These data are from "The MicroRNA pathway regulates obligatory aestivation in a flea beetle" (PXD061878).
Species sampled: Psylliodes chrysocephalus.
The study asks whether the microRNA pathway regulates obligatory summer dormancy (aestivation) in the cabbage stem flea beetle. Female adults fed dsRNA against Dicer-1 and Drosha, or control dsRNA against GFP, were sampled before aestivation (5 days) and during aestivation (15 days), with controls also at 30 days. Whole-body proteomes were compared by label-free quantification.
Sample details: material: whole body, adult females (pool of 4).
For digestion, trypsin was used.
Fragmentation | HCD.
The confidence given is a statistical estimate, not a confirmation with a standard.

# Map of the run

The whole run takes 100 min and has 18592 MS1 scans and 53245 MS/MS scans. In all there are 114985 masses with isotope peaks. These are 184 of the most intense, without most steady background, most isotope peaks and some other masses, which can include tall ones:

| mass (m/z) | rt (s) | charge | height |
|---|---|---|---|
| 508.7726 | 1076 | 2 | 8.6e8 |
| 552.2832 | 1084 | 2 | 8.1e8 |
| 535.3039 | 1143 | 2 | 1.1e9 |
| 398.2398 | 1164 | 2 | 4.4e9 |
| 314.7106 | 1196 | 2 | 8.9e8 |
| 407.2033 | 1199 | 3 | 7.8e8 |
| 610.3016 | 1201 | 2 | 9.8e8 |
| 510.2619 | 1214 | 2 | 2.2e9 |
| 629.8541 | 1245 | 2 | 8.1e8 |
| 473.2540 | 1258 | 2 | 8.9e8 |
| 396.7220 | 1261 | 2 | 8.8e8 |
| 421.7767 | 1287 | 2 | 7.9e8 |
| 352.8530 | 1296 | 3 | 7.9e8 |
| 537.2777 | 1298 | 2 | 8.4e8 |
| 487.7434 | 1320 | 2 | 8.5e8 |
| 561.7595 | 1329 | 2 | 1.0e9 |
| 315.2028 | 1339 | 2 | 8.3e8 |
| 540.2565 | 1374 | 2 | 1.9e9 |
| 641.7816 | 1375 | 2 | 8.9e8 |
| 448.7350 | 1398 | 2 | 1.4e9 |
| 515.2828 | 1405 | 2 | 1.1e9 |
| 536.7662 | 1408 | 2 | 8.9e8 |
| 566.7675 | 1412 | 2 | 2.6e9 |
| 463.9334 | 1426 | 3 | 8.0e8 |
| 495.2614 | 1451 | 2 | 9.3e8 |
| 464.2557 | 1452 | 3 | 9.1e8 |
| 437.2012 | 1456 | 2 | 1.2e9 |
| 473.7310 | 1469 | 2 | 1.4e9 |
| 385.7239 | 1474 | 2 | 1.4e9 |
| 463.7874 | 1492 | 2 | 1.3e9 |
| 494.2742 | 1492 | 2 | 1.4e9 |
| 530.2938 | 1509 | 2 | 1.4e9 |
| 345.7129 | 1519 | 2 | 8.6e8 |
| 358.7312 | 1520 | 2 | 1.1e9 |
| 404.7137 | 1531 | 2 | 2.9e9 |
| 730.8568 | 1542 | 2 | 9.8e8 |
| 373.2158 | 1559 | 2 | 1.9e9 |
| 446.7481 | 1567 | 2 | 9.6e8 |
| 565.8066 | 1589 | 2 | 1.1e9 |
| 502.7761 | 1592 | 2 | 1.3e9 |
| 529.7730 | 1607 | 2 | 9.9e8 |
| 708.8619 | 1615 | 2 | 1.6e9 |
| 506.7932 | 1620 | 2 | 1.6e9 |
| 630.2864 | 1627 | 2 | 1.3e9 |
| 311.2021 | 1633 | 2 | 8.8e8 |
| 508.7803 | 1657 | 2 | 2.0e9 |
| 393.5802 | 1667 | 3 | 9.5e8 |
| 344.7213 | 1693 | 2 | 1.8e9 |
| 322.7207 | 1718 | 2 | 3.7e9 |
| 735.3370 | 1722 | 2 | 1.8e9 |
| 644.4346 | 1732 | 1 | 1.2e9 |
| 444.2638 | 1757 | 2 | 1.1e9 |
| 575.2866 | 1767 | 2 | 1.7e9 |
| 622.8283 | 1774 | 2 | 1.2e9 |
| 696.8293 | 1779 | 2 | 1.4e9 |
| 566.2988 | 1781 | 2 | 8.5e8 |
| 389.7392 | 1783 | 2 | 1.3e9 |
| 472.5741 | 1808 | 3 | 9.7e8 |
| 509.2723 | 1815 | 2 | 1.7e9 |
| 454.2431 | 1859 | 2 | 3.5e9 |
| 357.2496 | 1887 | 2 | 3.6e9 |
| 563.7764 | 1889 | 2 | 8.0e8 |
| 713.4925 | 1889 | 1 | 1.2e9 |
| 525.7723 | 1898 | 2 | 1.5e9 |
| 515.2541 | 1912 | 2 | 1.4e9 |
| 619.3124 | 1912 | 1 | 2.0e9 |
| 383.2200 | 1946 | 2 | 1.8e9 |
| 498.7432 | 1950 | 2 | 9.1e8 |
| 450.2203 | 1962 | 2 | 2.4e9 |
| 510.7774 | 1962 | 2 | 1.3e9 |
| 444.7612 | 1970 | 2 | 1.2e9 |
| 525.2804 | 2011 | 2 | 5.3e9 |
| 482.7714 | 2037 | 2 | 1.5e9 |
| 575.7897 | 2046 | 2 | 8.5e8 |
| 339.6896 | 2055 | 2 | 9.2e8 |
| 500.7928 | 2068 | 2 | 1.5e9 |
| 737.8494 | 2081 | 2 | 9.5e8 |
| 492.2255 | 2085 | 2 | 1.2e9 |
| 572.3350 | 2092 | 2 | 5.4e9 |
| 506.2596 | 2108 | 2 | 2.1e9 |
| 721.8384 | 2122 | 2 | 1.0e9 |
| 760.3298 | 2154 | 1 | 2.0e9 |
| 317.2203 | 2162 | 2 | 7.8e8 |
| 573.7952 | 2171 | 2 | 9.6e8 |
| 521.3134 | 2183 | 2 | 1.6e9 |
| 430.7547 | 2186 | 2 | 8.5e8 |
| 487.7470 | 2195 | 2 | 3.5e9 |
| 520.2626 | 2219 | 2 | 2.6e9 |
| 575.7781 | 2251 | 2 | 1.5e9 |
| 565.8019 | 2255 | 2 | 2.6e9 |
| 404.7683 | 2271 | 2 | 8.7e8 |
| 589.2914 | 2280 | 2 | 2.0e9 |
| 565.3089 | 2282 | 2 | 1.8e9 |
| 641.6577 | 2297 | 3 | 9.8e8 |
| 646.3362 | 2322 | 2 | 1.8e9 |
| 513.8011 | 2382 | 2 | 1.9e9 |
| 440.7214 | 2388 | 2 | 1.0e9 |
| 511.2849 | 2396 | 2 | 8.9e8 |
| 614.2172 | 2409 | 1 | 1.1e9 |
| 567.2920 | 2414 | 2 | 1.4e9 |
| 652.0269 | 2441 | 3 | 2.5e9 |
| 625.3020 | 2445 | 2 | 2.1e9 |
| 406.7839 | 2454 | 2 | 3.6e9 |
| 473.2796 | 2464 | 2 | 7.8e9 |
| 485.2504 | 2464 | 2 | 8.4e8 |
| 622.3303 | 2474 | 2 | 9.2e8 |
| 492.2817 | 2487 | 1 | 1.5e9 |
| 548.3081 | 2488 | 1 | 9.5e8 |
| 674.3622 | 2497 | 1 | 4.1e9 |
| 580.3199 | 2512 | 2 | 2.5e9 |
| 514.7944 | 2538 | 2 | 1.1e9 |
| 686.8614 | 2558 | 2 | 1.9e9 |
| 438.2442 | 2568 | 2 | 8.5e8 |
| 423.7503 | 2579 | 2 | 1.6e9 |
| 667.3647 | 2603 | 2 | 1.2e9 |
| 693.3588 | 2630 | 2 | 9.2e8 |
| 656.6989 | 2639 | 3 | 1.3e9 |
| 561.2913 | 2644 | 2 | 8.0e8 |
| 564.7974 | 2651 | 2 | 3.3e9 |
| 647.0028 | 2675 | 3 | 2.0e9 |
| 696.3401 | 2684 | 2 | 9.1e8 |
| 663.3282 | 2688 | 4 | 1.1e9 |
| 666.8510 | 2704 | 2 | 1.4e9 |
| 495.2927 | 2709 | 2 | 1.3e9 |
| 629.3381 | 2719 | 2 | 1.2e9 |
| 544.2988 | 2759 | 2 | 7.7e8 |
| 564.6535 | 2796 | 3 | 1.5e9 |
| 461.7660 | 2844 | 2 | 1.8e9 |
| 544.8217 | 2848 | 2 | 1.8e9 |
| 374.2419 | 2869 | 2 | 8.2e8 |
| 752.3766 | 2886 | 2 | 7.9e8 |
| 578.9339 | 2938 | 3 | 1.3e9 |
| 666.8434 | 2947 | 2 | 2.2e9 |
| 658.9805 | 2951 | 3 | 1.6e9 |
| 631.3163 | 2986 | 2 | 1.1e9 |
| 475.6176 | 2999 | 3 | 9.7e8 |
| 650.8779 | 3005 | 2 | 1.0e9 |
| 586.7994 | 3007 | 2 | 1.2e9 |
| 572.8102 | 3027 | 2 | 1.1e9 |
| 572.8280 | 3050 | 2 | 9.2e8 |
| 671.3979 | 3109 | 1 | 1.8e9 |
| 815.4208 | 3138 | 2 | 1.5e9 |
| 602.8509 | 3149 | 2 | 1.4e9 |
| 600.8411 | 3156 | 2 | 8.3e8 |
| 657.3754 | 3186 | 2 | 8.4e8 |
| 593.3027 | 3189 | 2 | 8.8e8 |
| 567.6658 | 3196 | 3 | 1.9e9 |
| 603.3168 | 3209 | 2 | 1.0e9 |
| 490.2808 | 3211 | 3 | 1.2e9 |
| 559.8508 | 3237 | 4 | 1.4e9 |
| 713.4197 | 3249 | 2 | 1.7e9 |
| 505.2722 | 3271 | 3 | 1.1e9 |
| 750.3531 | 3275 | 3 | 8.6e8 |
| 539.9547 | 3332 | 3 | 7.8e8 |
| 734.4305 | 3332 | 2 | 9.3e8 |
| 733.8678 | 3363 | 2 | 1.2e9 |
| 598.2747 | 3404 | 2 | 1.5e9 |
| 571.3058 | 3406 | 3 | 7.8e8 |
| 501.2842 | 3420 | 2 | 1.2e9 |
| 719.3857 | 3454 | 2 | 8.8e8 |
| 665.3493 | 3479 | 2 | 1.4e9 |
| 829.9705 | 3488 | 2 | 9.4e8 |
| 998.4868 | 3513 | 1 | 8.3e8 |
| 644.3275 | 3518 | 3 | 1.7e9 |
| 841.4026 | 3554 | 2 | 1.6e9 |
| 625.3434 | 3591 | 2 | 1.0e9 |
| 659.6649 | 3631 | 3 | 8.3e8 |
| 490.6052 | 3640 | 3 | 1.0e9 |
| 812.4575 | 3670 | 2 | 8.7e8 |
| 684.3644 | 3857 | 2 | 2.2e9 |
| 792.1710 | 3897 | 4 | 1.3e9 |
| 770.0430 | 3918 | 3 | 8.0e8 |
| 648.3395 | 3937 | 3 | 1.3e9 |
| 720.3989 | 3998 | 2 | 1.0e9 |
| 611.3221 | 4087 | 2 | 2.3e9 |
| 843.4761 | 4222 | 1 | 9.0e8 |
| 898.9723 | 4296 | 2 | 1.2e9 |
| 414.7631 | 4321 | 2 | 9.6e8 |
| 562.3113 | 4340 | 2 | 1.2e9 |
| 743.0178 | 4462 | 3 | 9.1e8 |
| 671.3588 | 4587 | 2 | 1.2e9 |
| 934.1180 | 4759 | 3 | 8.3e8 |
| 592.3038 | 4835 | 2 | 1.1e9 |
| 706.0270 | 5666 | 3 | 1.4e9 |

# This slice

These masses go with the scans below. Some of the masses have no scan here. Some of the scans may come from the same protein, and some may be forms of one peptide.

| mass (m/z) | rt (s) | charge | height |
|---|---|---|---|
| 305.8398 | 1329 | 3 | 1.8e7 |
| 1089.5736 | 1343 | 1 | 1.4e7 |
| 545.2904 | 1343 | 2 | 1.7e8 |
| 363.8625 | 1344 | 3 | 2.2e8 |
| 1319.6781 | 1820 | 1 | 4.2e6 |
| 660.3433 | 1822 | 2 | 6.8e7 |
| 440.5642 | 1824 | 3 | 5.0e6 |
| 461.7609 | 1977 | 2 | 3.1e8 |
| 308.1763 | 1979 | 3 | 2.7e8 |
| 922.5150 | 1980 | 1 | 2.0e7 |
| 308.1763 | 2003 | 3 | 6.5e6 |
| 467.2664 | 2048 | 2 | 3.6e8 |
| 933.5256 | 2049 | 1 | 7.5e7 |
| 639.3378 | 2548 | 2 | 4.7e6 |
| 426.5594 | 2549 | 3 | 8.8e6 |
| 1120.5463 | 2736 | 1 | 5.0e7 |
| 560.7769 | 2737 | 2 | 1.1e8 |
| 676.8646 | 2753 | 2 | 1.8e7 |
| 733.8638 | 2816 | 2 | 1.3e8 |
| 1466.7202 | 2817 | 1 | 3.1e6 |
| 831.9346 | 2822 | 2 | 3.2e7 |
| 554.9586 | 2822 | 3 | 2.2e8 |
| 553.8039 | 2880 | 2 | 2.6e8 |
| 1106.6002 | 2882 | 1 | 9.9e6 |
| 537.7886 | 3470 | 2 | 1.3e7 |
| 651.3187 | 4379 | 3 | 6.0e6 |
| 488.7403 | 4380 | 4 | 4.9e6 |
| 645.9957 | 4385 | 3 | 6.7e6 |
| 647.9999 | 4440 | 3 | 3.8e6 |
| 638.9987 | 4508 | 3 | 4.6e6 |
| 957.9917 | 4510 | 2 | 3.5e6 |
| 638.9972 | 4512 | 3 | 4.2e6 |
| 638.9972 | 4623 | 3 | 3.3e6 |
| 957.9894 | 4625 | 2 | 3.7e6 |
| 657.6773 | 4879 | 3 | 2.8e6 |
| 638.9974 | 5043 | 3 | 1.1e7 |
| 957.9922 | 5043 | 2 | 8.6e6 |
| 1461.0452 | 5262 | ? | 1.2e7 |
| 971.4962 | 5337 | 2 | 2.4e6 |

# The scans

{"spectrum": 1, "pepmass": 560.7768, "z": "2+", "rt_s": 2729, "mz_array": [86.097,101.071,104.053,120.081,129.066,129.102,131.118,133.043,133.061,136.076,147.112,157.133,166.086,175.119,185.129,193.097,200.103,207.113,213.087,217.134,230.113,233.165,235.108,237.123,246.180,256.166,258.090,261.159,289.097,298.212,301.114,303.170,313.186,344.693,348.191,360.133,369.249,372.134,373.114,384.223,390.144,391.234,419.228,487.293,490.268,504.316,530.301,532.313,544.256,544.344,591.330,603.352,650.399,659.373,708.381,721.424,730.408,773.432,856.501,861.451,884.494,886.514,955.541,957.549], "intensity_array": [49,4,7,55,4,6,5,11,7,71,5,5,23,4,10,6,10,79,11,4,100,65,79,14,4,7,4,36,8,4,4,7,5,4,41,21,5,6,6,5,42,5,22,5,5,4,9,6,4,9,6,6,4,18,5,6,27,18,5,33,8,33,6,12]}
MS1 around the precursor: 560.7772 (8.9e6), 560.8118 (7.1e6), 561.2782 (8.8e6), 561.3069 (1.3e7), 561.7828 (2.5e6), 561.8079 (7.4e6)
Annotated peaks: y2 = 230.113; a2 = 207.113; b2 = 235.108; Imm-Y = 136.076; Imm-L/I = 86.097; y3 = 390.144; b3 = 348.191; b4 = 419.228; int AQC[+57.0215] = 360.133; y2-NH3 = 213.087; Imm-C(cam) = 133.043; int LA = 185.129; int AQ = 200.103; int QC[+57.0215] = 289.097; int ALA = 256.166; y1 = 133.061; y3-NH3 = 373.114; y3-H2O = 372.134; b6 = 603.352; b5 = 532.313; int LAQ = 313.186; int LA-CO = 157.133; int LALA = 369.249; int ALAQ = 384.223; a4 = 391.234; int LAL = 298.212; a5 = 504.316; int C[+57.0215]P = 258.090; Imm-Q = 101.071
Top hit: AYLALAQC[+57.0215]PN
Probability correct: 99%
From: Apolipophorin (PSYICH_LOCUS3168, A0A9P0CET2)

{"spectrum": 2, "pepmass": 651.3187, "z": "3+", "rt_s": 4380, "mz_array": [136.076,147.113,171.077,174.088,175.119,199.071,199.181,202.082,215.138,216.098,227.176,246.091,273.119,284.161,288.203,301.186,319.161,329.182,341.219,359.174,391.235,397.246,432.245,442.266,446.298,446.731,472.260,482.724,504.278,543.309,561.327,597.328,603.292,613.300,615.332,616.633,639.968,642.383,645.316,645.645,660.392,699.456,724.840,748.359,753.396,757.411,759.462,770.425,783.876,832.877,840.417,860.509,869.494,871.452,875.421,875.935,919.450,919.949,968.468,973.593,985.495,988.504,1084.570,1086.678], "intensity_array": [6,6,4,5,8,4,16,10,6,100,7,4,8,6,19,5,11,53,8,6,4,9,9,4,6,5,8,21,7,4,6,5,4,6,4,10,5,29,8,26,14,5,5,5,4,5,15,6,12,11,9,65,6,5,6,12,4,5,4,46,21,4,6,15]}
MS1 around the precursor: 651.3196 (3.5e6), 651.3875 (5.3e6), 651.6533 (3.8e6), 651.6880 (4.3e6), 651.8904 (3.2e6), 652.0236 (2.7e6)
Annotated peaks: parent-NH3^3 = 645.645; y2 = 288.203; y13^2 = 783.876; y15^2 = 875.935; b2 = 202.082; y14^2 = 840.417; y1 = 175.119; b3 = 273.119; parent-H2O^3 = 645.316; y4 = 504.278; y7 = 875.421; y16^3 = 613.300; y12^2 = 748.359; a2 = 174.088; y16^2 M+1 = 919.949; y8 = 988.504; y16^2 = 919.450
Top hit: NSALAILQDIQQDSEIR, carrying a calcium ion in place of two protons (+37.947 Da) at an undetermined site
Probability correct: 90%
From: Apolipophorin (PSYICH_LOCUS3168, A0A9P0CET2)

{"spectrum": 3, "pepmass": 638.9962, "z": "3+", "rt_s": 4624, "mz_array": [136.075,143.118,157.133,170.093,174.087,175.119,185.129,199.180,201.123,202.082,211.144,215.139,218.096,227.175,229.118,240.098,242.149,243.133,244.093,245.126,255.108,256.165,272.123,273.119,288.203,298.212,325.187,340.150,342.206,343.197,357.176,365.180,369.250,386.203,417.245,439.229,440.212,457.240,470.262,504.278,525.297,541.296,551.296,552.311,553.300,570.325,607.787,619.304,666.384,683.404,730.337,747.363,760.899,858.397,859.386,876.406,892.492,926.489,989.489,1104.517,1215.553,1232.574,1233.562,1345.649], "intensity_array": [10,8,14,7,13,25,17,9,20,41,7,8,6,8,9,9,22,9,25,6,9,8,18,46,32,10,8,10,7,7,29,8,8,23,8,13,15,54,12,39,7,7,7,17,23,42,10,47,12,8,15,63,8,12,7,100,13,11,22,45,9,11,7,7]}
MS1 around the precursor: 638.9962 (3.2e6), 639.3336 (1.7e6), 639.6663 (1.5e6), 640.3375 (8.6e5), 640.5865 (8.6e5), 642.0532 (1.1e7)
Against scan 2, the neutral mass is about 36.97 Da lighter. Shared peaks include that scan's b2, b3, y1, y2 and y4.
Annotated peaks: y7 = 876.406; y6 = 747.363; b5 = 457.240; y5 = 619.304; b3 = 273.119; y9 = 1104.517; b6 = 570.325; b2 = 202.082; y4 = 504.278; y2 = 288.203; int LQD = 357.176; y1 = 175.119; int QD = 244.093; b4 = 386.203; b6-NH3 = 553.300; y8 = 989.489; int LQ = 242.149; int DI-CO = 201.123; int AL = 185.129; b6-H2O = 552.311; y6-NH3 = 730.337; b5-NH3 = 440.212; int AL-CO = 157.133; b5-H2O = 439.229; a2 = 174.087; y7-H2O = 858.397; b7-NH3 = 666.384; int ILQD = 470.262; y10 = 1232.574; b9 = 926.489; y10-H2O^2 = 607.787; int LAI = 298.212; int IL-CO = 199.180; b3-H2O = 255.108; int DI = 229.118; y10-NH3 = 1215.553; int IQ[+0.9840] = 243.133; y6-H2O^2 = 365.180; int ALA = 256.165; b7 = 683.404; int IL = 227.175; y3 = 417.245; int IQ[+0.9840]-CO = 215.139; int ALAI = 369.250; y7-NH3 = 859.386; y11 = 1345.649; int SALA = 343.197; a3 = 245.126
Top hit: NSALAILQDIQ[+0.9840]QDSEIR
Probability correct: 98%
From: Apolipophorin (PSYICH_LOCUS3168, A0A9P0CET2)

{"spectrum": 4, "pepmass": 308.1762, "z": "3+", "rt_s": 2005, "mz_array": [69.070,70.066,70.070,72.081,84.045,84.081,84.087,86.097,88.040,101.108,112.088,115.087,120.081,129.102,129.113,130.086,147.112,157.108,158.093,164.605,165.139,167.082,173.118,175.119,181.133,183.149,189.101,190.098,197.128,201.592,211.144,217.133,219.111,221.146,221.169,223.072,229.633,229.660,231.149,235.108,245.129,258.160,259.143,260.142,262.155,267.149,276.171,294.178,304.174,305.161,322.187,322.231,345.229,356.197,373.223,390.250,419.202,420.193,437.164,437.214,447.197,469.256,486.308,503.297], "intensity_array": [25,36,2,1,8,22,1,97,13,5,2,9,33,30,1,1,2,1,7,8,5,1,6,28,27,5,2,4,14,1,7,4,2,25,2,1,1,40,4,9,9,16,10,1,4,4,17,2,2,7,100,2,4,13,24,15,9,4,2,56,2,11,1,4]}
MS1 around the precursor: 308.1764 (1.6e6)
Annotated peaks: y2 = 322.187; Imm-L/I = 86.097; y3 = 437.214; Imm-P = 70.066; Imm-F = 120.081; y1 = 175.119; b3 = 373.223; Imm-K-NH3 = 84.081; b2 = 276.171; b2-H2O = 258.160; Imm-D = 88.040; b3-NH3 = 356.197; b2-NH3 = 259.143; int FP = 245.129; y3-H2O = 419.202; int PI = 211.144; y2-NH3 = 305.161; y1-NH3 = 158.093; a1 = 101.108; int PI-CO = 183.149; a3 = 345.229; int FP-CO = 217.133; Imm-R-NH3 = 112.088; y2-H2O = 304.174; y3^2 = 219.111; Imm-R = 129.113; y1-H2O = 157.108; b4 = 486.308
Top hit: KFPIDFR
Probability correct: 98%
From: Apolipophorin (PSYICH_LOCUS3168, A0A9P0CET2)

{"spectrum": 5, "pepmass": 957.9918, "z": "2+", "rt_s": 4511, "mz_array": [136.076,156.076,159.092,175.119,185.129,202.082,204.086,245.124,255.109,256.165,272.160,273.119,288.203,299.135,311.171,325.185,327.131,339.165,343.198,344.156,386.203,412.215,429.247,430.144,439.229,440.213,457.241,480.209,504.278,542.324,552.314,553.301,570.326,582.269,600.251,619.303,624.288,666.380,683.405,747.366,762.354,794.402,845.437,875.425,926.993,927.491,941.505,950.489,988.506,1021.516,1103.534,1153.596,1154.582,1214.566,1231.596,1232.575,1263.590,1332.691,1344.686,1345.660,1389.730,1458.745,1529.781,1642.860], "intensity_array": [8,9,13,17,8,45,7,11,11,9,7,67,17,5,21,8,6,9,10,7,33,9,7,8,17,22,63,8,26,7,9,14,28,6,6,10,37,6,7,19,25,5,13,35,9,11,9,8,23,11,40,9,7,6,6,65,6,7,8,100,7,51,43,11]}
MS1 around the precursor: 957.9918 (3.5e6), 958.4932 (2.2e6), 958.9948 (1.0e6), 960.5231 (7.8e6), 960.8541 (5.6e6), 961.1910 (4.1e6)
Same neutral mass as scan 3, at another charge, but 2 min earlier. A modification may sit on another residue here, which would move the fragments between the two sites. Recurring here: that scan's b7, y1, y2, y4, y5, y6, y10 and y11.
Annotated peaks: y11 = 1345.660; b3 = 273.119; y10 = 1232.575; b5 = 457.241; y12 = 1458.745; b2 = 202.082; y13 = 1529.781; y9 = 1103.534; y7 = 875.425; b4 = 386.203; b6 = 570.326; y4 = 504.278; y8 = 988.506; b5-NH3 = 440.213; y6 = 747.366; b5-H2O = 439.229; y1 = 175.119; y2 = 288.203; b6-NH3 = 553.301; a3 = 245.124; b3-H2O = 255.109; y14 = 1642.860; y5 = 619.303; int SALA = 343.198; b6-H2O = 552.314; int ALA = 256.165; int AL = 185.129; int SAL = 272.160; a5 = 429.247; b7 = 683.405; y10-H2O = 1214.566; b7-NH3 = 666.380
Top hit: NSALAILQ[+0.9840]DIQQDSEIR
Probability correct: 99%
From: Apolipophorin (PSYICH_LOCUS3168, A0A9P0CET2)

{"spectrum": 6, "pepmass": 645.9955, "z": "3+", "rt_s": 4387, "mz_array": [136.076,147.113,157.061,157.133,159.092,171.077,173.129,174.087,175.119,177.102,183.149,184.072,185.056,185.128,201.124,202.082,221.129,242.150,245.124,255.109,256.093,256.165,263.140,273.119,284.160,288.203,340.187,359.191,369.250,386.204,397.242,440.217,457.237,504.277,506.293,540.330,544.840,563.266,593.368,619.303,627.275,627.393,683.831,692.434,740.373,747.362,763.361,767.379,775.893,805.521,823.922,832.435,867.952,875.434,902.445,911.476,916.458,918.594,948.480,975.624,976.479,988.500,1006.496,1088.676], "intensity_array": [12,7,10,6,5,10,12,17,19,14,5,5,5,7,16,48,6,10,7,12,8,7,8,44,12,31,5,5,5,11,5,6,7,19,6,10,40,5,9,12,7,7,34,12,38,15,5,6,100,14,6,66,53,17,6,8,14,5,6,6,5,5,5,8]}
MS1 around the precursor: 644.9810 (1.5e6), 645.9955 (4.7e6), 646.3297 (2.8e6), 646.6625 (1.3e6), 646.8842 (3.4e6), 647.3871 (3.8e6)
Against scan 2, the neutral mass is about 15.97 Da lighter. The peaks in common include scan 2's b2, b3, y1, y2, y4 and y8. Shifted by that mass, divided by the ion's charge: scan 2's y12^2 to 740.373, y13^2 to 775.893, y14^2 to 832.435, y15^2 to 867.952, y16^2 to 911.476.
Annotated peaks: y13^2 = 775.893; y14^2 = 832.435; y15^2 = 867.952; b2 = 202.082; b3 = 273.119; y12^2 = 740.373; y11^2 = 683.831; y2 = 288.203; y4 = 504.277; y1 = 175.119; a2 = 174.087; y6 = 747.362; b3-H2O = 255.109; y5 = 619.303; b4 = 386.204; int LQ = 242.150; b3-NH3 = 256.093; y16^2 = 911.476; int AL = 185.128; int ALA = 256.165; b5 = 457.237; a3 = 245.124; int AL-CO = 157.133; b9 = 948.480; y14-NH3^2 = 823.922; b5-NH3 = 440.217; y13-NH3^2 = 767.379; y8 = 988.500; int ALAI = 369.250; b2-H2O = 184.072; b2-NH3 = 185.056; y9^2 = 563.266
Top hit: NSALAILQDIQQDSEIR with a sodium ion in place of a proton (+21.982 Da) (unlocalised)
Probability correct: 90%
From: Apolipophorin (PSYICH_LOCUS3168, A0A9P0CET2)

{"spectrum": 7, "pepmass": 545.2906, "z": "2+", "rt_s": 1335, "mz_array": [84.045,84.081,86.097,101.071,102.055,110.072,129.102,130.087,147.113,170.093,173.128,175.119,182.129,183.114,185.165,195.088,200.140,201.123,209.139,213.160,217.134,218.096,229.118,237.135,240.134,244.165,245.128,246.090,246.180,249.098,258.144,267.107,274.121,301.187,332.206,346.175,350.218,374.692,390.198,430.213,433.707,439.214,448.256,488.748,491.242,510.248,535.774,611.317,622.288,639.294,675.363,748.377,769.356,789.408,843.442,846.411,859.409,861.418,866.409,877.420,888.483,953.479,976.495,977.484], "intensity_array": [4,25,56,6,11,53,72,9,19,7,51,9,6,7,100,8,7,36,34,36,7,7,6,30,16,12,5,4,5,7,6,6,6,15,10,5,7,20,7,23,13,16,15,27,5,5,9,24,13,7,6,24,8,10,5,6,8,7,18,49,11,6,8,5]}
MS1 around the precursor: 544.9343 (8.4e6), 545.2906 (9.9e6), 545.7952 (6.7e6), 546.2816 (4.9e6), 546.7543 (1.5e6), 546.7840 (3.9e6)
Annotated peaks: a2 = 185.165; y1-H2O = 129.102; Imm-L/I = 86.097; Imm-H = 110.072; y7 = 877.420; int VE-CO = 201.123; b2 = 213.160; y8^2 = 488.748; Imm-K-NH3 = 84.081; y6 = 748.377; y5 = 611.317; y7-H2O^2 = 430.213; y6^2 = 374.692; y1 = 147.113; b4^2 = 240.134; y7^2 = 439.214; y4 = 448.256; y3 = 301.187; y2 = 244.165; Imm-E = 102.055; y1-NH3 = 130.087; y7-H2O = 859.409; y8 = 976.495; int EH-H2O = 249.098; int EH = 267.107; b7 = 846.411; int VE = 229.118; Imm-E-H2O = 84.045
Top hit: LVEHYFGPK
Probability correct: 99%
From: Apolipophorin (PSYICH_LOCUS3168, A0A9P0CET2)

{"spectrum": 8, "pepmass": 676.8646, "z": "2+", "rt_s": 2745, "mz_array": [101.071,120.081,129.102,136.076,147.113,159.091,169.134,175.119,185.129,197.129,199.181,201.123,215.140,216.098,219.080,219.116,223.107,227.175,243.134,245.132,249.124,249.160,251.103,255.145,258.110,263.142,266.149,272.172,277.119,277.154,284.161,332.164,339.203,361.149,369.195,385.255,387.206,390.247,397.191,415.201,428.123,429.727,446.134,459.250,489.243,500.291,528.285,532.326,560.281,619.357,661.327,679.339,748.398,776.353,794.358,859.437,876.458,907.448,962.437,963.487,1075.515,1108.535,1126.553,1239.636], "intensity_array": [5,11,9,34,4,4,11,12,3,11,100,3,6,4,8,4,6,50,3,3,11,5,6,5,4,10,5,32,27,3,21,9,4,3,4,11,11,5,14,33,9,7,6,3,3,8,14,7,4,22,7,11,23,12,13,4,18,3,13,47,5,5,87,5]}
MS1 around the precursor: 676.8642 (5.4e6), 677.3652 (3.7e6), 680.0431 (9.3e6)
Annotated peaks: a2 = 199.181; y9 = 1126.553; b2 = 227.175; y8 = 963.487; Imm-Y = 136.076; y2 = 272.172; y6 = 748.398; y5 = 619.357; y7 = 876.458; y1 = 175.119; Imm-F = 120.081; y3 = 385.255; y7-H2O^2 = 429.727; y4 = 532.326; int YS = 251.103; int YS-CO = 223.107; y10 = 1239.636; Imm-Q = 101.071; y9-H2O = 1108.535; int IY-CO = 249.160; y2-NH3 = 255.145; y7-NH3 = 859.437; int SQ = 216.098; int QE = 258.110; int IY = 277.154
Top hit: IIYSQESFLPR
Probability correct: 99%
From: Apolipophorin (PSYICH_LOCUS3168, A0A9P0CET2)

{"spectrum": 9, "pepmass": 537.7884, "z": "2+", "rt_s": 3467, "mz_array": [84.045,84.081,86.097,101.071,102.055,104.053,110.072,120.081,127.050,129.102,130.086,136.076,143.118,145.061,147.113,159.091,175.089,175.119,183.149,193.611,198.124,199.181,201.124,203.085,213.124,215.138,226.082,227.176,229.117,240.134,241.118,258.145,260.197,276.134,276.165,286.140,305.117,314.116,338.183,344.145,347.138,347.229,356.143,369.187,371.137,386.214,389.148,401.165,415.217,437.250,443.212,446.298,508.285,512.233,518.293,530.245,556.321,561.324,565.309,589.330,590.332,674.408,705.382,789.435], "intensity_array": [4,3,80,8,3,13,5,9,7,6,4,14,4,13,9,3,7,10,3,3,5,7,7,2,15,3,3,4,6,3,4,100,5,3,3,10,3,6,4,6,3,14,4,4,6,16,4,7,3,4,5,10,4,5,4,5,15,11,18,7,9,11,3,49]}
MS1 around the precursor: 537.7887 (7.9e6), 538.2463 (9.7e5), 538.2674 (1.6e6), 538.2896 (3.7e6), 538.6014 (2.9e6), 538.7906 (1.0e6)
Annotated peaks: a2 = 258.145; Imm-L/I = 86.097; y7 = 789.435; y7-H2O^2 = 386.214; y3 = 347.229; a1 = 145.061; y6 = 674.408; y5 = 561.324; y4 = 446.298; b2 = 286.140; y1 = 147.113; b3 = 401.165; int SI = 201.124; int DLD = 344.145; y1-H2O = 129.102; int LD = 229.117; y2 = 260.197; int DLDV = 443.212; y1-NH3 = 130.086; y4-NH3^2 = 215.138; Imm-K-NH3 = 84.081; int LDVS = 415.217
Top hit: [+57.0215]-DLDLDVSIK
Probability correct: 65%
Also possible: something else (35%)
From: Apolipophorin (PSYICH_LOCUS3168, A0A9P0CET2), if the peptide is right

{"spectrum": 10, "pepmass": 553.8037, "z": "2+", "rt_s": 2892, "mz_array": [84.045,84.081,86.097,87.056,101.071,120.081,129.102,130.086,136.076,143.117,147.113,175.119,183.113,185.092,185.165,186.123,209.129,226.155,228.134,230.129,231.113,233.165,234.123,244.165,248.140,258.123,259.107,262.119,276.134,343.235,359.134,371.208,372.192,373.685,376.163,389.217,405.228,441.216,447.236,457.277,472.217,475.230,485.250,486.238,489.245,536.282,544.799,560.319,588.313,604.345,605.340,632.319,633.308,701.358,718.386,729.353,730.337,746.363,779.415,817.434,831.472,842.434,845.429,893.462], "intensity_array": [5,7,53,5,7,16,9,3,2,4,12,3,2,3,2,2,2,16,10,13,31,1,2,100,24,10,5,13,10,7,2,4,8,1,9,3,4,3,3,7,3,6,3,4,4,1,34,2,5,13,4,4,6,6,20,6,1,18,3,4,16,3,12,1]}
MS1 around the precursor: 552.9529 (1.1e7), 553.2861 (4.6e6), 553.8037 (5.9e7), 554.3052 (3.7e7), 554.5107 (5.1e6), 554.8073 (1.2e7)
Annotated peaks: y2 = 244.165; Imm-L/I = 86.097; parent-H2O^2 = 544.799; a2 = 248.140; y6 = 718.386; b6-H2O = 746.363; y2-H2O = 226.155; Imm-F = 120.081; y7 = 831.472; y5 = 604.345; int NF = 262.119; b7-H2O = 845.429; y1 = 147.113; int LN = 228.134; b2 = 276.134; b2-H2O = 258.123; y1-H2O = 129.102; int NFN = 376.163; b3-NH3 = 372.192; a1 = 101.071; y3 = 343.235; y4 = 457.277; Imm-K-NH3 = 84.081; int NFNV = 475.230; b5-NH3 = 633.308; y6-NH3 = 701.358; b2-NH3 = 259.107; Imm-Q-NH3 = 84.045; Imm-N = 87.056; b4-NH3 = 486.238; b5-H2O = 632.319; b3-H2O = 371.208; int LNFN = 489.245; b3 = 389.217; b4-H2O = 485.250; y1-NH3 = 130.086; int NF-CO = 234.123
Top hit: QFLNFNVPK
Probability correct: 99%
From: Apolipophorin (PSYICH_LOCUS3168, A0A9P0CET2)

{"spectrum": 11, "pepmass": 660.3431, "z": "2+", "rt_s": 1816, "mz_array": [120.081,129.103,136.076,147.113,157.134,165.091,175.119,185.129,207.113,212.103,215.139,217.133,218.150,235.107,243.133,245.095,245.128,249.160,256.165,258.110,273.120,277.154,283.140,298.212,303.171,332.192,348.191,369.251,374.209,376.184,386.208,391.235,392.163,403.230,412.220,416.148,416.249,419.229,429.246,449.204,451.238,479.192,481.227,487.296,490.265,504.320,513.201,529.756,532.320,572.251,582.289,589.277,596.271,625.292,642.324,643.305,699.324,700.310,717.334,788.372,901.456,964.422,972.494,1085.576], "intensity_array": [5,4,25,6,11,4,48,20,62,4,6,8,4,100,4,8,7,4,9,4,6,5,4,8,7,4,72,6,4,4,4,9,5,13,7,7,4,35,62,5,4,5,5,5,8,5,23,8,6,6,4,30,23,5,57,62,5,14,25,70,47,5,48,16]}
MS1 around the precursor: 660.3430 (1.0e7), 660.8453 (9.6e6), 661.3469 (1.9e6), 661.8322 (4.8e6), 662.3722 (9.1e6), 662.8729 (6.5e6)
Compared with scan 1, the neutral mass is about 199.13 Da heavier. Recurring here: that scan's b2, b3 and b4. Moved by the same mass: scan 1's y1 to 332.192 (y3 here), y2 to 429.246 (y4 here), y3 to 589.277 (y5 here).
Annotated peaks: b2 = 235.107; b3 = 348.191; y7 = 788.372; y4 = 429.246; a2 = 207.113; y9 = 972.494; y8 = 901.456; b4 = 419.229; y5 = 589.277; Imm-Y = 136.076; y6 = 717.334; int LA = 185.129; y10 = 1085.576; y6-NH3 = 700.310; int LA-CO = 157.134; int ALA = 256.165; a4 = 391.235; int LAL = 298.212; y4-NH3 = 412.220; int LALA = 369.251; y1 = 147.113; y5-NH3 = 572.251; int YL = 277.154; int PNA = 283.140; y3 = 332.192; int YL-CO = 249.160; int PN = 212.103; y1-H2O = 129.103; y2 = 218.150
Top hit: AYLALAQC[+57.0215]PNAK
Probability correct: 99%
From: Apolipophorin (PSYICH_LOCUS3168, A0A9P0CET2)

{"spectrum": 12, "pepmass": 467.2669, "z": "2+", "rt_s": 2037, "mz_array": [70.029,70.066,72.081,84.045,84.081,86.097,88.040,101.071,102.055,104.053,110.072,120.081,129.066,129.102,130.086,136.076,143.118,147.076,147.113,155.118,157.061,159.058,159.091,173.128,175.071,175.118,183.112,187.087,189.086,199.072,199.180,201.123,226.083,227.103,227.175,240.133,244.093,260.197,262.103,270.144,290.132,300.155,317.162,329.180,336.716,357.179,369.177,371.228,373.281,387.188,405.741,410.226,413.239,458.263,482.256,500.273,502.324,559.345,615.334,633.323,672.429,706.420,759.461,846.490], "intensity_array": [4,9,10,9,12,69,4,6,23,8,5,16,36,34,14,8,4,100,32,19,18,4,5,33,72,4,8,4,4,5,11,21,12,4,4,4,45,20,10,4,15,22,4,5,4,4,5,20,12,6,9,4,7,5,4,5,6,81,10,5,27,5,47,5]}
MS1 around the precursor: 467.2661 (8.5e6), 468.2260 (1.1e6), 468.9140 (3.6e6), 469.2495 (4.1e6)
Annotated peaks: a2 = 147.076; y5 = 559.345; b2 = 175.071; Imm-L/I = 86.097; y7 = 759.461; b3-H2O = 244.093; y1-H2O = 129.102; int SL-CO = 173.128; y1 = 147.113; y6 = 672.429; Imm-E = 102.055; int LGE = 300.155; int SL = 201.123; y2 = 260.197; y7-H2O^2 = 371.228; b2-H2O = 157.061; y1-NH3 = 130.086; Imm-K-NH3 = 84.081; y3 = 373.281; int LL-CO = 199.180; b3 = 262.103; Imm-E-H2O = 84.045; int SL-H2O = 183.112; int LGEL = 413.239; int SLGE = 387.188; y4 = 502.324; y8 = 846.490; parent-H2O^2 = 458.263; b4-H2O = 357.179; int LL = 227.175; y6^2 = 336.716
Top hit: SSSLGELLK
Probability correct: 99%
From: Apolipophorin (PSYICH_LOCUS3168, A0A9P0CET2)

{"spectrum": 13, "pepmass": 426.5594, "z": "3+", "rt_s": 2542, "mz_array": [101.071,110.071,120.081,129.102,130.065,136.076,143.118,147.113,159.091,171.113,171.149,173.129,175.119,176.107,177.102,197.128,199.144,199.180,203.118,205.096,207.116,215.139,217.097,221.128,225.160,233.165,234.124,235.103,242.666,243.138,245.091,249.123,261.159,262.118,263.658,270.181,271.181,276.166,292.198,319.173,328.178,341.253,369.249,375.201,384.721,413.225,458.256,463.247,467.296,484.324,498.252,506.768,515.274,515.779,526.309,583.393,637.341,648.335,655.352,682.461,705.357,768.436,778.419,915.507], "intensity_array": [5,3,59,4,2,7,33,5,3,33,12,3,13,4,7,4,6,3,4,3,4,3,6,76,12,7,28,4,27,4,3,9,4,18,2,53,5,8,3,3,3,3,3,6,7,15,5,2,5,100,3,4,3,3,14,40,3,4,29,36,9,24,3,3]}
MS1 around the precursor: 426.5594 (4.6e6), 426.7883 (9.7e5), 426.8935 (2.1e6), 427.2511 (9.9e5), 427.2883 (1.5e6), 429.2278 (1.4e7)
Annotated peaks: a2 = 221.128; Imm-F = 120.081; y5 = 655.352; y6 = 768.436; y3 = 413.225; y4 = 526.309; y1 = 175.119; b2 = 249.123; y2 = 276.166; y6^2 = 384.721; int NFL = 375.201; y7^2 = 458.256; y3^2 = 207.116; y8-NH3^2 = 506.768; y5-H2O^2 = 319.173; y8^2 M+1 = 515.779; y7 = 915.507; y5-H2O = 637.341; Imm-H = 110.071; y5^2 = 328.178; y8^2 = 515.274; y4^2 = 263.658
Top hit: TFNFLEIHTR
Probability correct: 99%
From: Apolipophorin (PSYICH_LOCUS3168, A0A9P0CET2)

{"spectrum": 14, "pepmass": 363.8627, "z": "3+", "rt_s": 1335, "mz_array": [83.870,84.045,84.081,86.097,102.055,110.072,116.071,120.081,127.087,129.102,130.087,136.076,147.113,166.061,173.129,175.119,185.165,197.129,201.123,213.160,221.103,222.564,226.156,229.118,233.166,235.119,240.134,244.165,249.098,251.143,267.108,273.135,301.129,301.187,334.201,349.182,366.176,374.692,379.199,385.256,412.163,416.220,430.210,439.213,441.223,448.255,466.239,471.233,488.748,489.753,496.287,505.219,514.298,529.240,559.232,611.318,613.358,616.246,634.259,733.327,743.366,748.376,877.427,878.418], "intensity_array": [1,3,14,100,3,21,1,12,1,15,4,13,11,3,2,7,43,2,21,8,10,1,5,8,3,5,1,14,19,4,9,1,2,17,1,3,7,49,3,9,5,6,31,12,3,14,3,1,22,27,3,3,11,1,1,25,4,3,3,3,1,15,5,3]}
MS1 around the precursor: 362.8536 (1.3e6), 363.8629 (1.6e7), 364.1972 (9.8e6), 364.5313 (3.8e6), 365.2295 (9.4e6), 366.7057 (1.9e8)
The same neutral mass as scan 7, at another charge and at about the same time. The peaks in common include that scan's y3, y4, y5, y6, y6^2, y7, y7^2 and y8^2.
Annotated peaks: Imm-L/I = 86.097; y6^2 = 374.692; a2 = 185.165; y7-H2O^2 = 430.210; y5 = 611.318; y8^2 = 488.748; int VE-CO = 201.123; Imm-H = 110.072; int EH-H2O = 249.098; y3 = 301.187; y1-H2O = 129.102; y6 = 748.376; y2 = 244.165; y4 = 448.255; Imm-K-NH3 = 84.081; Imm-Y = 136.076; y7^2 = 439.213; Imm-F = 120.081; y1 = 147.113; int EH = 267.108; int VE = 229.118; b2 = 213.160; y6-NH3^2 = 366.176; y2-H2O = 226.156; y7 = 877.427; y1-NH3 = 130.087; Imm-E-H2O = 84.045; Imm-E = 102.055; int HYFG = 505.219; int HY = 301.129; int HY-CO = 273.135; int VEHY = 529.240; b4^2 = 240.134
Top hit: LVEHYFGPK
Probability correct: 99%
From: Apolipophorin (PSYICH_LOCUS3168, A0A9P0CET2)

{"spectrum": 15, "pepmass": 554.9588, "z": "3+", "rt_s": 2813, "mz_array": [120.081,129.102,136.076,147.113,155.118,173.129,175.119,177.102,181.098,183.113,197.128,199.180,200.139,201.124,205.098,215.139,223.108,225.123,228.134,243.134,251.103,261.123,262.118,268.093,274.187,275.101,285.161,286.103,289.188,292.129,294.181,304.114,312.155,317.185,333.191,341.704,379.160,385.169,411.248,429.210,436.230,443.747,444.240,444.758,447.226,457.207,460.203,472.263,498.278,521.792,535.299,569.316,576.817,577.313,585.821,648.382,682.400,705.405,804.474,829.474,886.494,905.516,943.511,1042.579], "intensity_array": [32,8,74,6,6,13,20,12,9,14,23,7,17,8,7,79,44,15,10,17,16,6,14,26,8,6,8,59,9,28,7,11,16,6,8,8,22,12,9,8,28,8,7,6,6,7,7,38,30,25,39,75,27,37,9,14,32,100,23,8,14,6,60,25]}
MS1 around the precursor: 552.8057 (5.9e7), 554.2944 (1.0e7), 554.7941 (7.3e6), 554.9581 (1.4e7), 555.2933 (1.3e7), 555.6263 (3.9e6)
Annotated peaks: a2 = 215.139; y5 = 569.316; Imm-Y = 136.076; y9 = 943.511; int SY-CO = 223.108; y9^2 = 472.263; y11-NH3^2 = 577.313; Imm-F = 120.081; y6 = 682.400; y4 = 498.278; int YQ = 292.129; y11-H2O^2 = 576.817; y10^2 = 521.792; y10 = 1042.579; int SYQ = 379.160; y1 = 175.119; int QV-CO = 200.139; b2 = 243.134; int SY = 251.103; b3-H2O = 312.155; b2-H2O = 225.123; int LS-H2O = 183.113; y8 = 886.494; int GGF = 262.118; int LS-CO = 173.129; int GF-CO = 177.102; int QV = 228.134; y3 = 411.248; y11^2 = 585.821; y5^2 = 285.161; y6^2 = 341.704; int LS = 201.124; y7 = 829.474; y2 = 274.187; y8^2 = 443.747; y6-NH3^2 = 333.191; int GF = 205.098
Top hit: ELSYQVGGFIASHVR
Probability correct: 99%
From: Apolipophorin (PSYICH_LOCUS3168, A0A9P0CET2)

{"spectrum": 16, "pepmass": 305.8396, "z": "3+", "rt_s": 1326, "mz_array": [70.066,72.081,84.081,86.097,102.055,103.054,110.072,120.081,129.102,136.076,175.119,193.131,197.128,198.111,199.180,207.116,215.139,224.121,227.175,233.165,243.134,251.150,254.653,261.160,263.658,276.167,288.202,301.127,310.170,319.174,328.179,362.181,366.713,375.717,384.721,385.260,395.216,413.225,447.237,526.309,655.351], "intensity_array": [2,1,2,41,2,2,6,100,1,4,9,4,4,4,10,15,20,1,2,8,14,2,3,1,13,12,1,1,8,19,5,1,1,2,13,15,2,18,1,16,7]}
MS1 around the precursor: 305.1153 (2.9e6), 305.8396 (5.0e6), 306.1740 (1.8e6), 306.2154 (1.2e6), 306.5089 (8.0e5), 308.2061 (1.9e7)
Compared with scan 13, the neutral mass is about 362.16 Da lighter. Shared peaks include scan 13's y2, y3, y3^2, y4, y4^2, y5, y5^2 and y6^2.
Annotated peaks: Imm-F = 120.081; Imm-L/I = 86.097; int LE-CO = 215.139; y5-H2O^2 = 319.174; y3 = 413.225; y4 = 526.309; y3^2 = 207.116; int LE = 243.134; y6^2 = 384.721; y4^2 = 263.658; y2 = 276.167; y1 = 175.119; a2 = 233.165; y5 = 655.351; Imm-H = 110.072; y5^2 = 328.179; y3-H2O^2 = 198.111; y4-H2O^2 = 254.653; Imm-E = 102.055; y6-H2O^2 = 375.717; y3-H2O = 395.216; int IH = 251.150; b2 = 261.160
Top hit: FLEIHTR
Probability correct: 99%
From: Apolipophorin (PSYICH_LOCUS3168, A0A9P0CET2)

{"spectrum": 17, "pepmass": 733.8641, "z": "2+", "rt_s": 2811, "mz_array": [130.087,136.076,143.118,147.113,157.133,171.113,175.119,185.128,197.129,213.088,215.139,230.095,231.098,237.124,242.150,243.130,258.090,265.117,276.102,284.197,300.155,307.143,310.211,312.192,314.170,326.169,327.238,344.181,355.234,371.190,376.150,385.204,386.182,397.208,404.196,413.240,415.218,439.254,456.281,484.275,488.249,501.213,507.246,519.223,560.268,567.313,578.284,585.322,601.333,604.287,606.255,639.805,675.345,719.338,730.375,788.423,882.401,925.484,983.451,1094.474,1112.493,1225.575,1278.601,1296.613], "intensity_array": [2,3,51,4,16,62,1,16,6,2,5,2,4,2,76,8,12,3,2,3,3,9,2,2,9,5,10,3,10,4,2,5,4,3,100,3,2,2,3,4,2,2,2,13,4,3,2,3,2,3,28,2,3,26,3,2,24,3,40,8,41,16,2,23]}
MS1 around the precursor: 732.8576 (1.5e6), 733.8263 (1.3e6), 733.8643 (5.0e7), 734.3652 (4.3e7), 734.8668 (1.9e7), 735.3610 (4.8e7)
Annotated peaks: y3 = 404.196; b3 = 242.150; b2 = 171.113; a2 = 143.118; y9 = 1112.493; y8 = 983.451; y5 = 606.255; y6 = 719.338; y7 = 882.401; y11 = 1296.613; y10 = 1225.575; int AL = 185.128; int AL-CO = 157.133; y4 = 519.223; int PC[+57.0215] = 258.090; b4 = 355.234; a4 = 327.238; int ALE = 314.170; y2 = 307.143; y9-H2O = 1094.474; int LET-H2O = 326.169; y3-H2O = 386.182; b5 = 484.275; y1 = 147.113; int ET = 231.098; y10-H2O^2 = 604.287; a5 = 456.281; b7-H2O = 730.375; int VALE = 413.240; Imm-Y = 136.076; int LET = 344.181; int VAL = 284.197; b6-H2O = 567.313; b6 = 585.322; int TY = 265.117; y4-H2O = 501.213; y11-H2O = 1278.601; int PC[+57.0215]-CO = 230.095; int ALET = 415.218; int TY-CO = 237.124; y11-H2O^2 = 639.805; int DP = 213.088; int LETY = 507.246; y1-NH3 = 130.087
Top hit: AVALETYLSDPC[+57.0215]K
Probability correct: 99%
From: Apolipophorin (PSYICH_LOCUS3168, A0A9P0CET2)

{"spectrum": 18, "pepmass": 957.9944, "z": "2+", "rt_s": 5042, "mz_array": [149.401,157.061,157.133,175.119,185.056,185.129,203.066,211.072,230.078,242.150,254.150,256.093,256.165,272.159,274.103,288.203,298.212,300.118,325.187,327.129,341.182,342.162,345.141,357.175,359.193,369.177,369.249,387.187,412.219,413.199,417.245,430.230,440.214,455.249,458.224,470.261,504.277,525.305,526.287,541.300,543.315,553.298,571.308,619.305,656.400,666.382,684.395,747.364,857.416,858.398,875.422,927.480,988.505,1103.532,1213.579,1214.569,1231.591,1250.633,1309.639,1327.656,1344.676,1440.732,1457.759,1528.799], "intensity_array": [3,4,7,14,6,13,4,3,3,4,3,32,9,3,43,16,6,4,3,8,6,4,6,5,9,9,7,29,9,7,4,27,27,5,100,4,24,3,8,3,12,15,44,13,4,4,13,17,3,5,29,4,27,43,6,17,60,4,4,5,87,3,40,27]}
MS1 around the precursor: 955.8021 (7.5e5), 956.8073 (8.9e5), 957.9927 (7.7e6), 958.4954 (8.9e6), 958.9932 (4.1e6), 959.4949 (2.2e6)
The same precursor as scan 5, but 9 min later. A modification may sit on another residue here, which would move the fragments between the two sites. Shared peaks include that scan's y1, y2, y4, y5, y6, y7, y8 and y9.
Annotated peaks: b5 = 458.224; y11 = 1344.676; y10 = 1231.591; b6 = 571.308; y9 = 1103.532; b3 = 274.103; y12 = 1457.759; b3-H2O = 256.093; b4 = 387.187; y7 = 875.422; a5 = 430.230; b5-H2O = 440.214; y13 = 1528.799; y8 = 988.505; y4 = 504.277; y6 = 747.364; y10-NH3 = 1214.569; y2 = 288.203; b6-H2O = 553.298; y1 = 175.119; int AL = 185.129; b7 = 684.395; y5 = 619.305; a6 = 543.315; b4-H2O = 369.177; a4 = 359.193; int ALA = 256.165; int AL-CO = 157.133; int ALAI = 369.249; int LAI = 298.212; y10-H2O = 1213.579; b2-H2O = 185.056; int LQD = 357.175; y11-NH3 = 1327.656; y7-NH3 = 858.398; y3 = 417.245; b9 = 927.480; int ILQD = 470.261; a7 = 656.400; b7-H2O = 666.382; int LQ = 242.150; b2 = 203.066; y12-NH3 = 1440.732; int SAL-H2O = 254.150; y7-H2O = 857.416; int SAL = 272.159
Top hit: N[+0.9840]SALAILQDIQQDSEIR
Probability correct: 99%
From: Apolipophorin (PSYICH_LOCUS3168, A0A9P0CET2)

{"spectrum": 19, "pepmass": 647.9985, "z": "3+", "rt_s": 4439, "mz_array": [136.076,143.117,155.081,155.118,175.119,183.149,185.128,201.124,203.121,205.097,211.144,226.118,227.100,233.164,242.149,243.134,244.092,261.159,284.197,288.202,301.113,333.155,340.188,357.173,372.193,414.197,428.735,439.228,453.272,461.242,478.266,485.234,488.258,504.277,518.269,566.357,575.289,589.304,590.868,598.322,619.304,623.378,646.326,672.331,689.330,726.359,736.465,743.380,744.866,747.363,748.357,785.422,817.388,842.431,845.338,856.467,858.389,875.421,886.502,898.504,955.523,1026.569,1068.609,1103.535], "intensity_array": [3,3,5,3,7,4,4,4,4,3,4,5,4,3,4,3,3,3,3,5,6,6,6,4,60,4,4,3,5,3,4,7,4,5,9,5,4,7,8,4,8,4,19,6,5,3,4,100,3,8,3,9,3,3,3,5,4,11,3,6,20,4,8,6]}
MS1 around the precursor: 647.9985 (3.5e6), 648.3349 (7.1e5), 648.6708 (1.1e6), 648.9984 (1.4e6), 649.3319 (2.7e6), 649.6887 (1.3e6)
Against scan 6, the neutral mass is about 6.01 Da heavier. The peaks in common include scan 6's y1, y2, y4, y5 and y6.
Annotated peaks: y7 = 875.421; y6 = 747.363; y5 = 619.304; b5 = 485.234; y1 = 175.119; b3 = 301.113; y9 = 1103.535; y4 = 504.277; y2 = 288.202; b6 = 598.322; b4 = 414.197; y7-NH3 = 858.389
Top hit: [+27.9949]-NSALAILQDIQQDSEIR
Probability correct: 70%
Also possible: NS[+27.9949]ALAILQDIQQDSEIR (15%)
From: Apolipophorin (PSYICH_LOCUS3168, A0A9P0CET2)

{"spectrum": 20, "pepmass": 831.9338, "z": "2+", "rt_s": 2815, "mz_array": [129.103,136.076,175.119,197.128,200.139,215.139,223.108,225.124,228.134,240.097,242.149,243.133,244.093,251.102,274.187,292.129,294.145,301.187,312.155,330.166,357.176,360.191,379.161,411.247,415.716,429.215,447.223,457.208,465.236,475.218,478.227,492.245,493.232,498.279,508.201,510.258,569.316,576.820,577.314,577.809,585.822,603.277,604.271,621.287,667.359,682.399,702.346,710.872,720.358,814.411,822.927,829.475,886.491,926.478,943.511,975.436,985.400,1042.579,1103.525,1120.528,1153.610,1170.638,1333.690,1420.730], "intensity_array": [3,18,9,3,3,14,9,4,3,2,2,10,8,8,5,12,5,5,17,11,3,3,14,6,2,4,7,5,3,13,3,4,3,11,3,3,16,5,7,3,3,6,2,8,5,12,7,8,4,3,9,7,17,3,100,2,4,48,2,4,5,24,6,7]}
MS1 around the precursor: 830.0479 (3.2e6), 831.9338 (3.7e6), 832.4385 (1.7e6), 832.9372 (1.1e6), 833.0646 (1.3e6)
Same neutral mass as scan 15, in a different charge state and at about the same time. Shared peaks include that scan's y4, y5, y6, y7, y8, y9, y10 and y11^2.
Annotated peaks: y9 = 943.511; y10 = 1042.579; y11 = 1170.638; Imm-Y = 136.076; y8 = 886.491; b3-H2O = 312.155; y5 = 569.316; a2 = 215.139; int SYQ = 379.161; b4-H2O = 475.218; int YQ = 292.129; y6 = 682.399; b3 = 330.166; y4 = 498.279; b2 = 243.133; parent-H2O^2 = 822.927; int SY-CO = 223.108; y1 = 175.119; y13^2 = 710.872; int SY = 251.102; b5 = 621.287; y13 = 1420.730; y11-NH3^2 = 577.314; b6-H2O = 702.346; y7 = 829.475; b5-H2O = 603.277; y3 = 411.247; y12 = 1333.690; y11-NH3 = 1153.610; y2 = 274.187; y12^2 = 667.359; y11-H2O^2 = 576.820; b6 = 720.358; int LSYQ = 492.245; b2-H2O = 225.124; b4 = 493.232; y11^2 = 585.822; int QV-CO = 200.139; y9-NH3 = 926.478; int SYQV = 478.227; int QV = 228.134; a4 = 465.236
Top hit: ELSYQVGGFIASHVR
Probability correct: 99%
From: Apolipophorin (PSYICH_LOCUS3168, A0A9P0CET2)

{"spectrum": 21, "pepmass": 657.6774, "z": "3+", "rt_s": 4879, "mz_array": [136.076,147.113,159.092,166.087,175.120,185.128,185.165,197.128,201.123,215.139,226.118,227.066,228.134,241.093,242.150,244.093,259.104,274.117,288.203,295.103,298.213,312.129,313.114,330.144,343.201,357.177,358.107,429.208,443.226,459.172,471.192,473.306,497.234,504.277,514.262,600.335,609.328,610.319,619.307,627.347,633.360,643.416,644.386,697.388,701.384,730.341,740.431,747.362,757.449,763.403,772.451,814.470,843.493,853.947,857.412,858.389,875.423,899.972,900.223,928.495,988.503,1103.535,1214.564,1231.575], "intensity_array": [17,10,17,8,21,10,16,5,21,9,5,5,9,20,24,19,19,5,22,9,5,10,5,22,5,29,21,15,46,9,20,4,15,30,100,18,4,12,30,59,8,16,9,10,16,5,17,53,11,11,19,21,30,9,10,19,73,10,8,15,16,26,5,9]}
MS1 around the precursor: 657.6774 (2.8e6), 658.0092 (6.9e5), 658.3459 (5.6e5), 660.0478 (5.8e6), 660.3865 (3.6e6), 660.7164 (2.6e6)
Against scan 2, this peptide measures about 19.08 Da heavier. Shared peaks include that scan's y1, y2, y4, y7 and y8.
Annotated peaks: b5 = 514.262; y7 = 875.423; b6 = 627.347; y6 = 747.362; b4 = 443.226; y4 = 504.277; y5 = 619.307; int LQD = 357.177; y9 = 1103.535; int LQ = 242.150; b3 = 330.144; y2 = 288.203; y1 = 175.120; b2-H2O = 241.093; b2 = 259.104; int QD = 244.093; y7-NH3 = 858.389; b7 = 740.431; y8 = 988.503; b5-NH3 = 497.234; y7-H2O^2 = 429.208; b6-NH3 = 610.319; y7-H2O = 857.412; b3-H2O = 312.129; int AL = 185.128; int LAI = 298.213; y6-NH3 = 730.341; b3-NH3 = 313.114; y10-NH3 = 1214.564; b6-H2O = 609.328
Top hit: [+57.0215]-NSALAILQDIQQDSEIR
Probability correct: 70%
Also possible: something else (30%)
From: Apolipophorin (PSYICH_LOCUS3168, A0A9P0CET2), if the peptide is right

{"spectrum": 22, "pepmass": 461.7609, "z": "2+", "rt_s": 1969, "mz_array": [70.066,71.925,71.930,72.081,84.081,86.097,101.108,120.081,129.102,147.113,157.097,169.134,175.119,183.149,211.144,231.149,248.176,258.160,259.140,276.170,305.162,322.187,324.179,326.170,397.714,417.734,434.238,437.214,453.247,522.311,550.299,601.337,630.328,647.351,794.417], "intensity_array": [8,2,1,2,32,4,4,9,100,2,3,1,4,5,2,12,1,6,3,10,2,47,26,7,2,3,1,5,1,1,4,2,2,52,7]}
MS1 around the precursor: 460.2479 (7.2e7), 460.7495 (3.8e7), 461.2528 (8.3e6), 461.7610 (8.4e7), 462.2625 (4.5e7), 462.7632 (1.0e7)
The same neutral mass as scan 4, in a different charge state. The peaks in common include that scan's b2, y1, y2 and y3.
Annotated peaks: y5 = 647.351; y2 = 322.187; Imm-K-NH3 = 84.081; y5^2 = 324.179; b2 = 276.170; Imm-F = 120.081; Imm-P = 70.066; int PID = 326.170; y6 = 794.417; b2-H2O = 258.160; y3 = 437.214; int PI-CO = 183.149; y1 = 175.119; y4 = 550.299; Imm-L/I = 86.097; a1 = 101.108; int PI = 211.144; y2-NH3 = 305.162; y5-NH3 = 630.328; b5 = 601.337; y6^2 = 397.714; a2 = 248.176; parent-NH3^2 = 453.247
Top hit: KFPIDFR
Probability correct: 99%
From: Apolipophorin (PSYICH_LOCUS3168, A0A9P0CET2)

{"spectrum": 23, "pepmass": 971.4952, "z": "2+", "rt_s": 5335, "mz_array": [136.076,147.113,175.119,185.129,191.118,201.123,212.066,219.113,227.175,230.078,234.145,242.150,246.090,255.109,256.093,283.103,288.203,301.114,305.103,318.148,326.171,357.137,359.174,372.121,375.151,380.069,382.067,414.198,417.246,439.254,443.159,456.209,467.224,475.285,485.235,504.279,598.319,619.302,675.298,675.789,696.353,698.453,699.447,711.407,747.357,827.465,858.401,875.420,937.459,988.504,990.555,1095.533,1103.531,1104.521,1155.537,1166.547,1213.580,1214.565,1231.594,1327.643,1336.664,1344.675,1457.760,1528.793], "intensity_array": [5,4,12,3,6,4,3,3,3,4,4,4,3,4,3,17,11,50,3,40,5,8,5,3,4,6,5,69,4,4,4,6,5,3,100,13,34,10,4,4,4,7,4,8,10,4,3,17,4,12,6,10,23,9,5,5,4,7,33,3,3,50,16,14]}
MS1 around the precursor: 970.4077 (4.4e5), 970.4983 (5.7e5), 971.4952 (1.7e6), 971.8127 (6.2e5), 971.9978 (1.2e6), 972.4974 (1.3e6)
Relative to scan 6, the neutral mass is about 6.01 Da heavier. Shared peaks include scan 6's y1, y2, y4, y5, y6 and y8.
Annotated peaks: b5 = 485.235; b4 = 414.198; b3 = 301.114; y11 = 1344.675; b6 = 598.319; y10 = 1231.594; y9 = 1103.531; b3-H2O = 283.103; y7 = 875.420; y12 = 1457.760; y13 = 1528.793; y4 = 504.279; y8 = 988.504; y1 = 175.119; y2 = 288.203; y6 = 747.357; y5 = 619.302; b7 = 711.407; y10-NH3 = 1214.565; b5-H2O = 467.224; b9-NH3 = 937.459; int LQ = 242.150; y3 = 417.246; y10-H2O = 1213.580; b2 = 230.078; int IL = 227.175; y7-NH3 = 858.401; int AL = 185.129; b2-H2O = 212.066; y11-NH3 = 1327.643
Top hit: [+27.9949]-NSALAILQDIQQDSEIR
Probability correct: 80%
Also possible: NS[+27.9949]ALAILQDIQQDSEIR (10%)
From: Apolipophorin (PSYICH_LOCUS3168, A0A9P0CET2)

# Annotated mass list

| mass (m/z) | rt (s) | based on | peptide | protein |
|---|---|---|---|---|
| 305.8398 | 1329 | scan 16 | FLEIHTR | Apolipophorin (A0A9P0CET2) |
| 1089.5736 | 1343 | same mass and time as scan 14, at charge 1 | LVEHYFGPK | Apolipophorin (A0A9P0CET2) |
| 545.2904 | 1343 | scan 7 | LVEHYFGPK | Apolipophorin (A0A9P0CET2) |
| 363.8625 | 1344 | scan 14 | LVEHYFGPK | Apolipophorin (A0A9P0CET2) |
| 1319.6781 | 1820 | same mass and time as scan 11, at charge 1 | AYLALAQC[+57.0215]PNAK | Apolipophorin (A0A9P0CET2) |
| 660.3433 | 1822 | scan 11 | AYLALAQC[+57.0215]PNAK | Apolipophorin (A0A9P0CET2) |
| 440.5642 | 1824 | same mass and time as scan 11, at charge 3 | AYLALAQC[+57.0215]PNAK | Apolipophorin (A0A9P0CET2) |
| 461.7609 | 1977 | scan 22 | KFPIDFR | Apolipophorin (A0A9P0CET2) |
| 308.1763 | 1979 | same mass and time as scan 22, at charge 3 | KFPIDFR | Apolipophorin (A0A9P0CET2) |
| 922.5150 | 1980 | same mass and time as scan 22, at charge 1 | KFPIDFR | Apolipophorin (A0A9P0CET2) |
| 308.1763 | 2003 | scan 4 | KFPIDFR | Apolipophorin (A0A9P0CET2) |
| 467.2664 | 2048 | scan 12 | SSSLGELLK | Apolipophorin (A0A9P0CET2) |
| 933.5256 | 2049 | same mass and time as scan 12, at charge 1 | SSSLGELLK | Apolipophorin (A0A9P0CET2) |
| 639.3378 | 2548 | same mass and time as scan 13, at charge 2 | TFNFLEIHTR | Apolipophorin (A0A9P0CET2) |
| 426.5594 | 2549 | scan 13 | TFNFLEIHTR | Apolipophorin (A0A9P0CET2) |
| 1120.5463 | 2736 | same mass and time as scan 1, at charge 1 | AYLALAQC[+57.0215]PN | Apolipophorin (A0A9P0CET2) |
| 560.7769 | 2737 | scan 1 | AYLALAQC[+57.0215]PN | Apolipophorin (A0A9P0CET2) |
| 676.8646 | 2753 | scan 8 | IIYSQESFLPR | Apolipophorin (A0A9P0CET2) |
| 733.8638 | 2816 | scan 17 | AVALETYLSDPC[+57.0215]K | Apolipophorin (A0A9P0CET2) |
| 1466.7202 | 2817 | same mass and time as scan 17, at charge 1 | AVALETYLSDPC[+57.0215]K | Apolipophorin (A0A9P0CET2) |
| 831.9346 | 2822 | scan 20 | ELSYQVGGFIASHVR | Apolipophorin (A0A9P0CET2) |
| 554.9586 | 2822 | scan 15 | ELSYQVGGFIASHVR | Apolipophorin (A0A9P0CET2) |
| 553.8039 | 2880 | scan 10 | QFLNFNVPK | Apolipophorin (A0A9P0CET2) |
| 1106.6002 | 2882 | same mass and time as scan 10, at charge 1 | QFLNFNVPK | Apolipophorin (A0A9P0CET2) |
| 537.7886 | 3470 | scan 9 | [+57.0215]-DLDLDVSIK (uncertain) | Apolipophorin (A0A9P0CET2), if the peptide is right |
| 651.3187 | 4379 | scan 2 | NSALAILQDIQQDSEIR with a calcium ion in place of two protons (+37.947 Da); the site is not settled | Apolipophorin (A0A9P0CET2) |
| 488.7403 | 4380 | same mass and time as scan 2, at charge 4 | NSALAILQDIQQDSEIR + a calcium ion in place of two protons (+37.947 Da) (site open) | Apolipophorin (A0A9P0CET2) |
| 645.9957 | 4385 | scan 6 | NSALAILQDIQQDSEIR + a sodium ion in place of a proton (+21.982 Da) (site open) | Apolipophorin (A0A9P0CET2) |
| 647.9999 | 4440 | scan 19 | [+27.9949]-NSALAILQDIQQDSEIR (site uncertain) | Apolipophorin (A0A9P0CET2) |
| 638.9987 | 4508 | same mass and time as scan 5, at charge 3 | NSALAILQ[+0.9840]DIQQDSEIR | Apolipophorin (A0A9P0CET2) |
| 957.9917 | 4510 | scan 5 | NSALAILQ[+0.9840]DIQQDSEIR | Apolipophorin (A0A9P0CET2) |
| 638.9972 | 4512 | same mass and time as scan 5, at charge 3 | NSALAILQ[+0.9840]DIQQDSEIR | Apolipophorin (A0A9P0CET2) |
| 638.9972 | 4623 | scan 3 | NSALAILQDIQ[+0.9840]QDSEIR | Apolipophorin (A0A9P0CET2) |
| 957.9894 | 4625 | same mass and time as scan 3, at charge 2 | NSALAILQDIQ[+0.9840]QDSEIR | Apolipophorin (A0A9P0CET2) |
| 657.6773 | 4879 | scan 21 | [+57.0215]-NSALAILQDIQQDSEIR (uncertain) | Apolipophorin (A0A9P0CET2), if the peptide is right |
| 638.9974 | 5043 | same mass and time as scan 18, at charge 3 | N[+0.9840]SALAILQDIQQDSEIR | Apolipophorin (A0A9P0CET2) |
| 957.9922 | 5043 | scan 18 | N[+0.9840]SALAILQDIQQDSEIR | Apolipophorin (A0A9P0CET2) |
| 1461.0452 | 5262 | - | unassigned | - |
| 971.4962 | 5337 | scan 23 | [+27.9949]-NSALAILQDIQQDSEIR (site uncertain) | Apolipophorin (A0A9P0CET2) |

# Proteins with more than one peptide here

- Scans 1, 2, 3, 4, 5, 6, 7, 8, 10, 11, 12, 13, 14, 15, 16, 17, 18, 19, 20, 22 and 23: 12 peptides of Apolipophorin (PSYICH_LOCUS3168, A0A9P0CET2). These scans cover residues 504-516, 521-537, 540-551, 563-577, 592-607, 632-642, 656-665, 672-680 and 685-693 of its 3356 residues. Scans 9 and 21 may belong here too.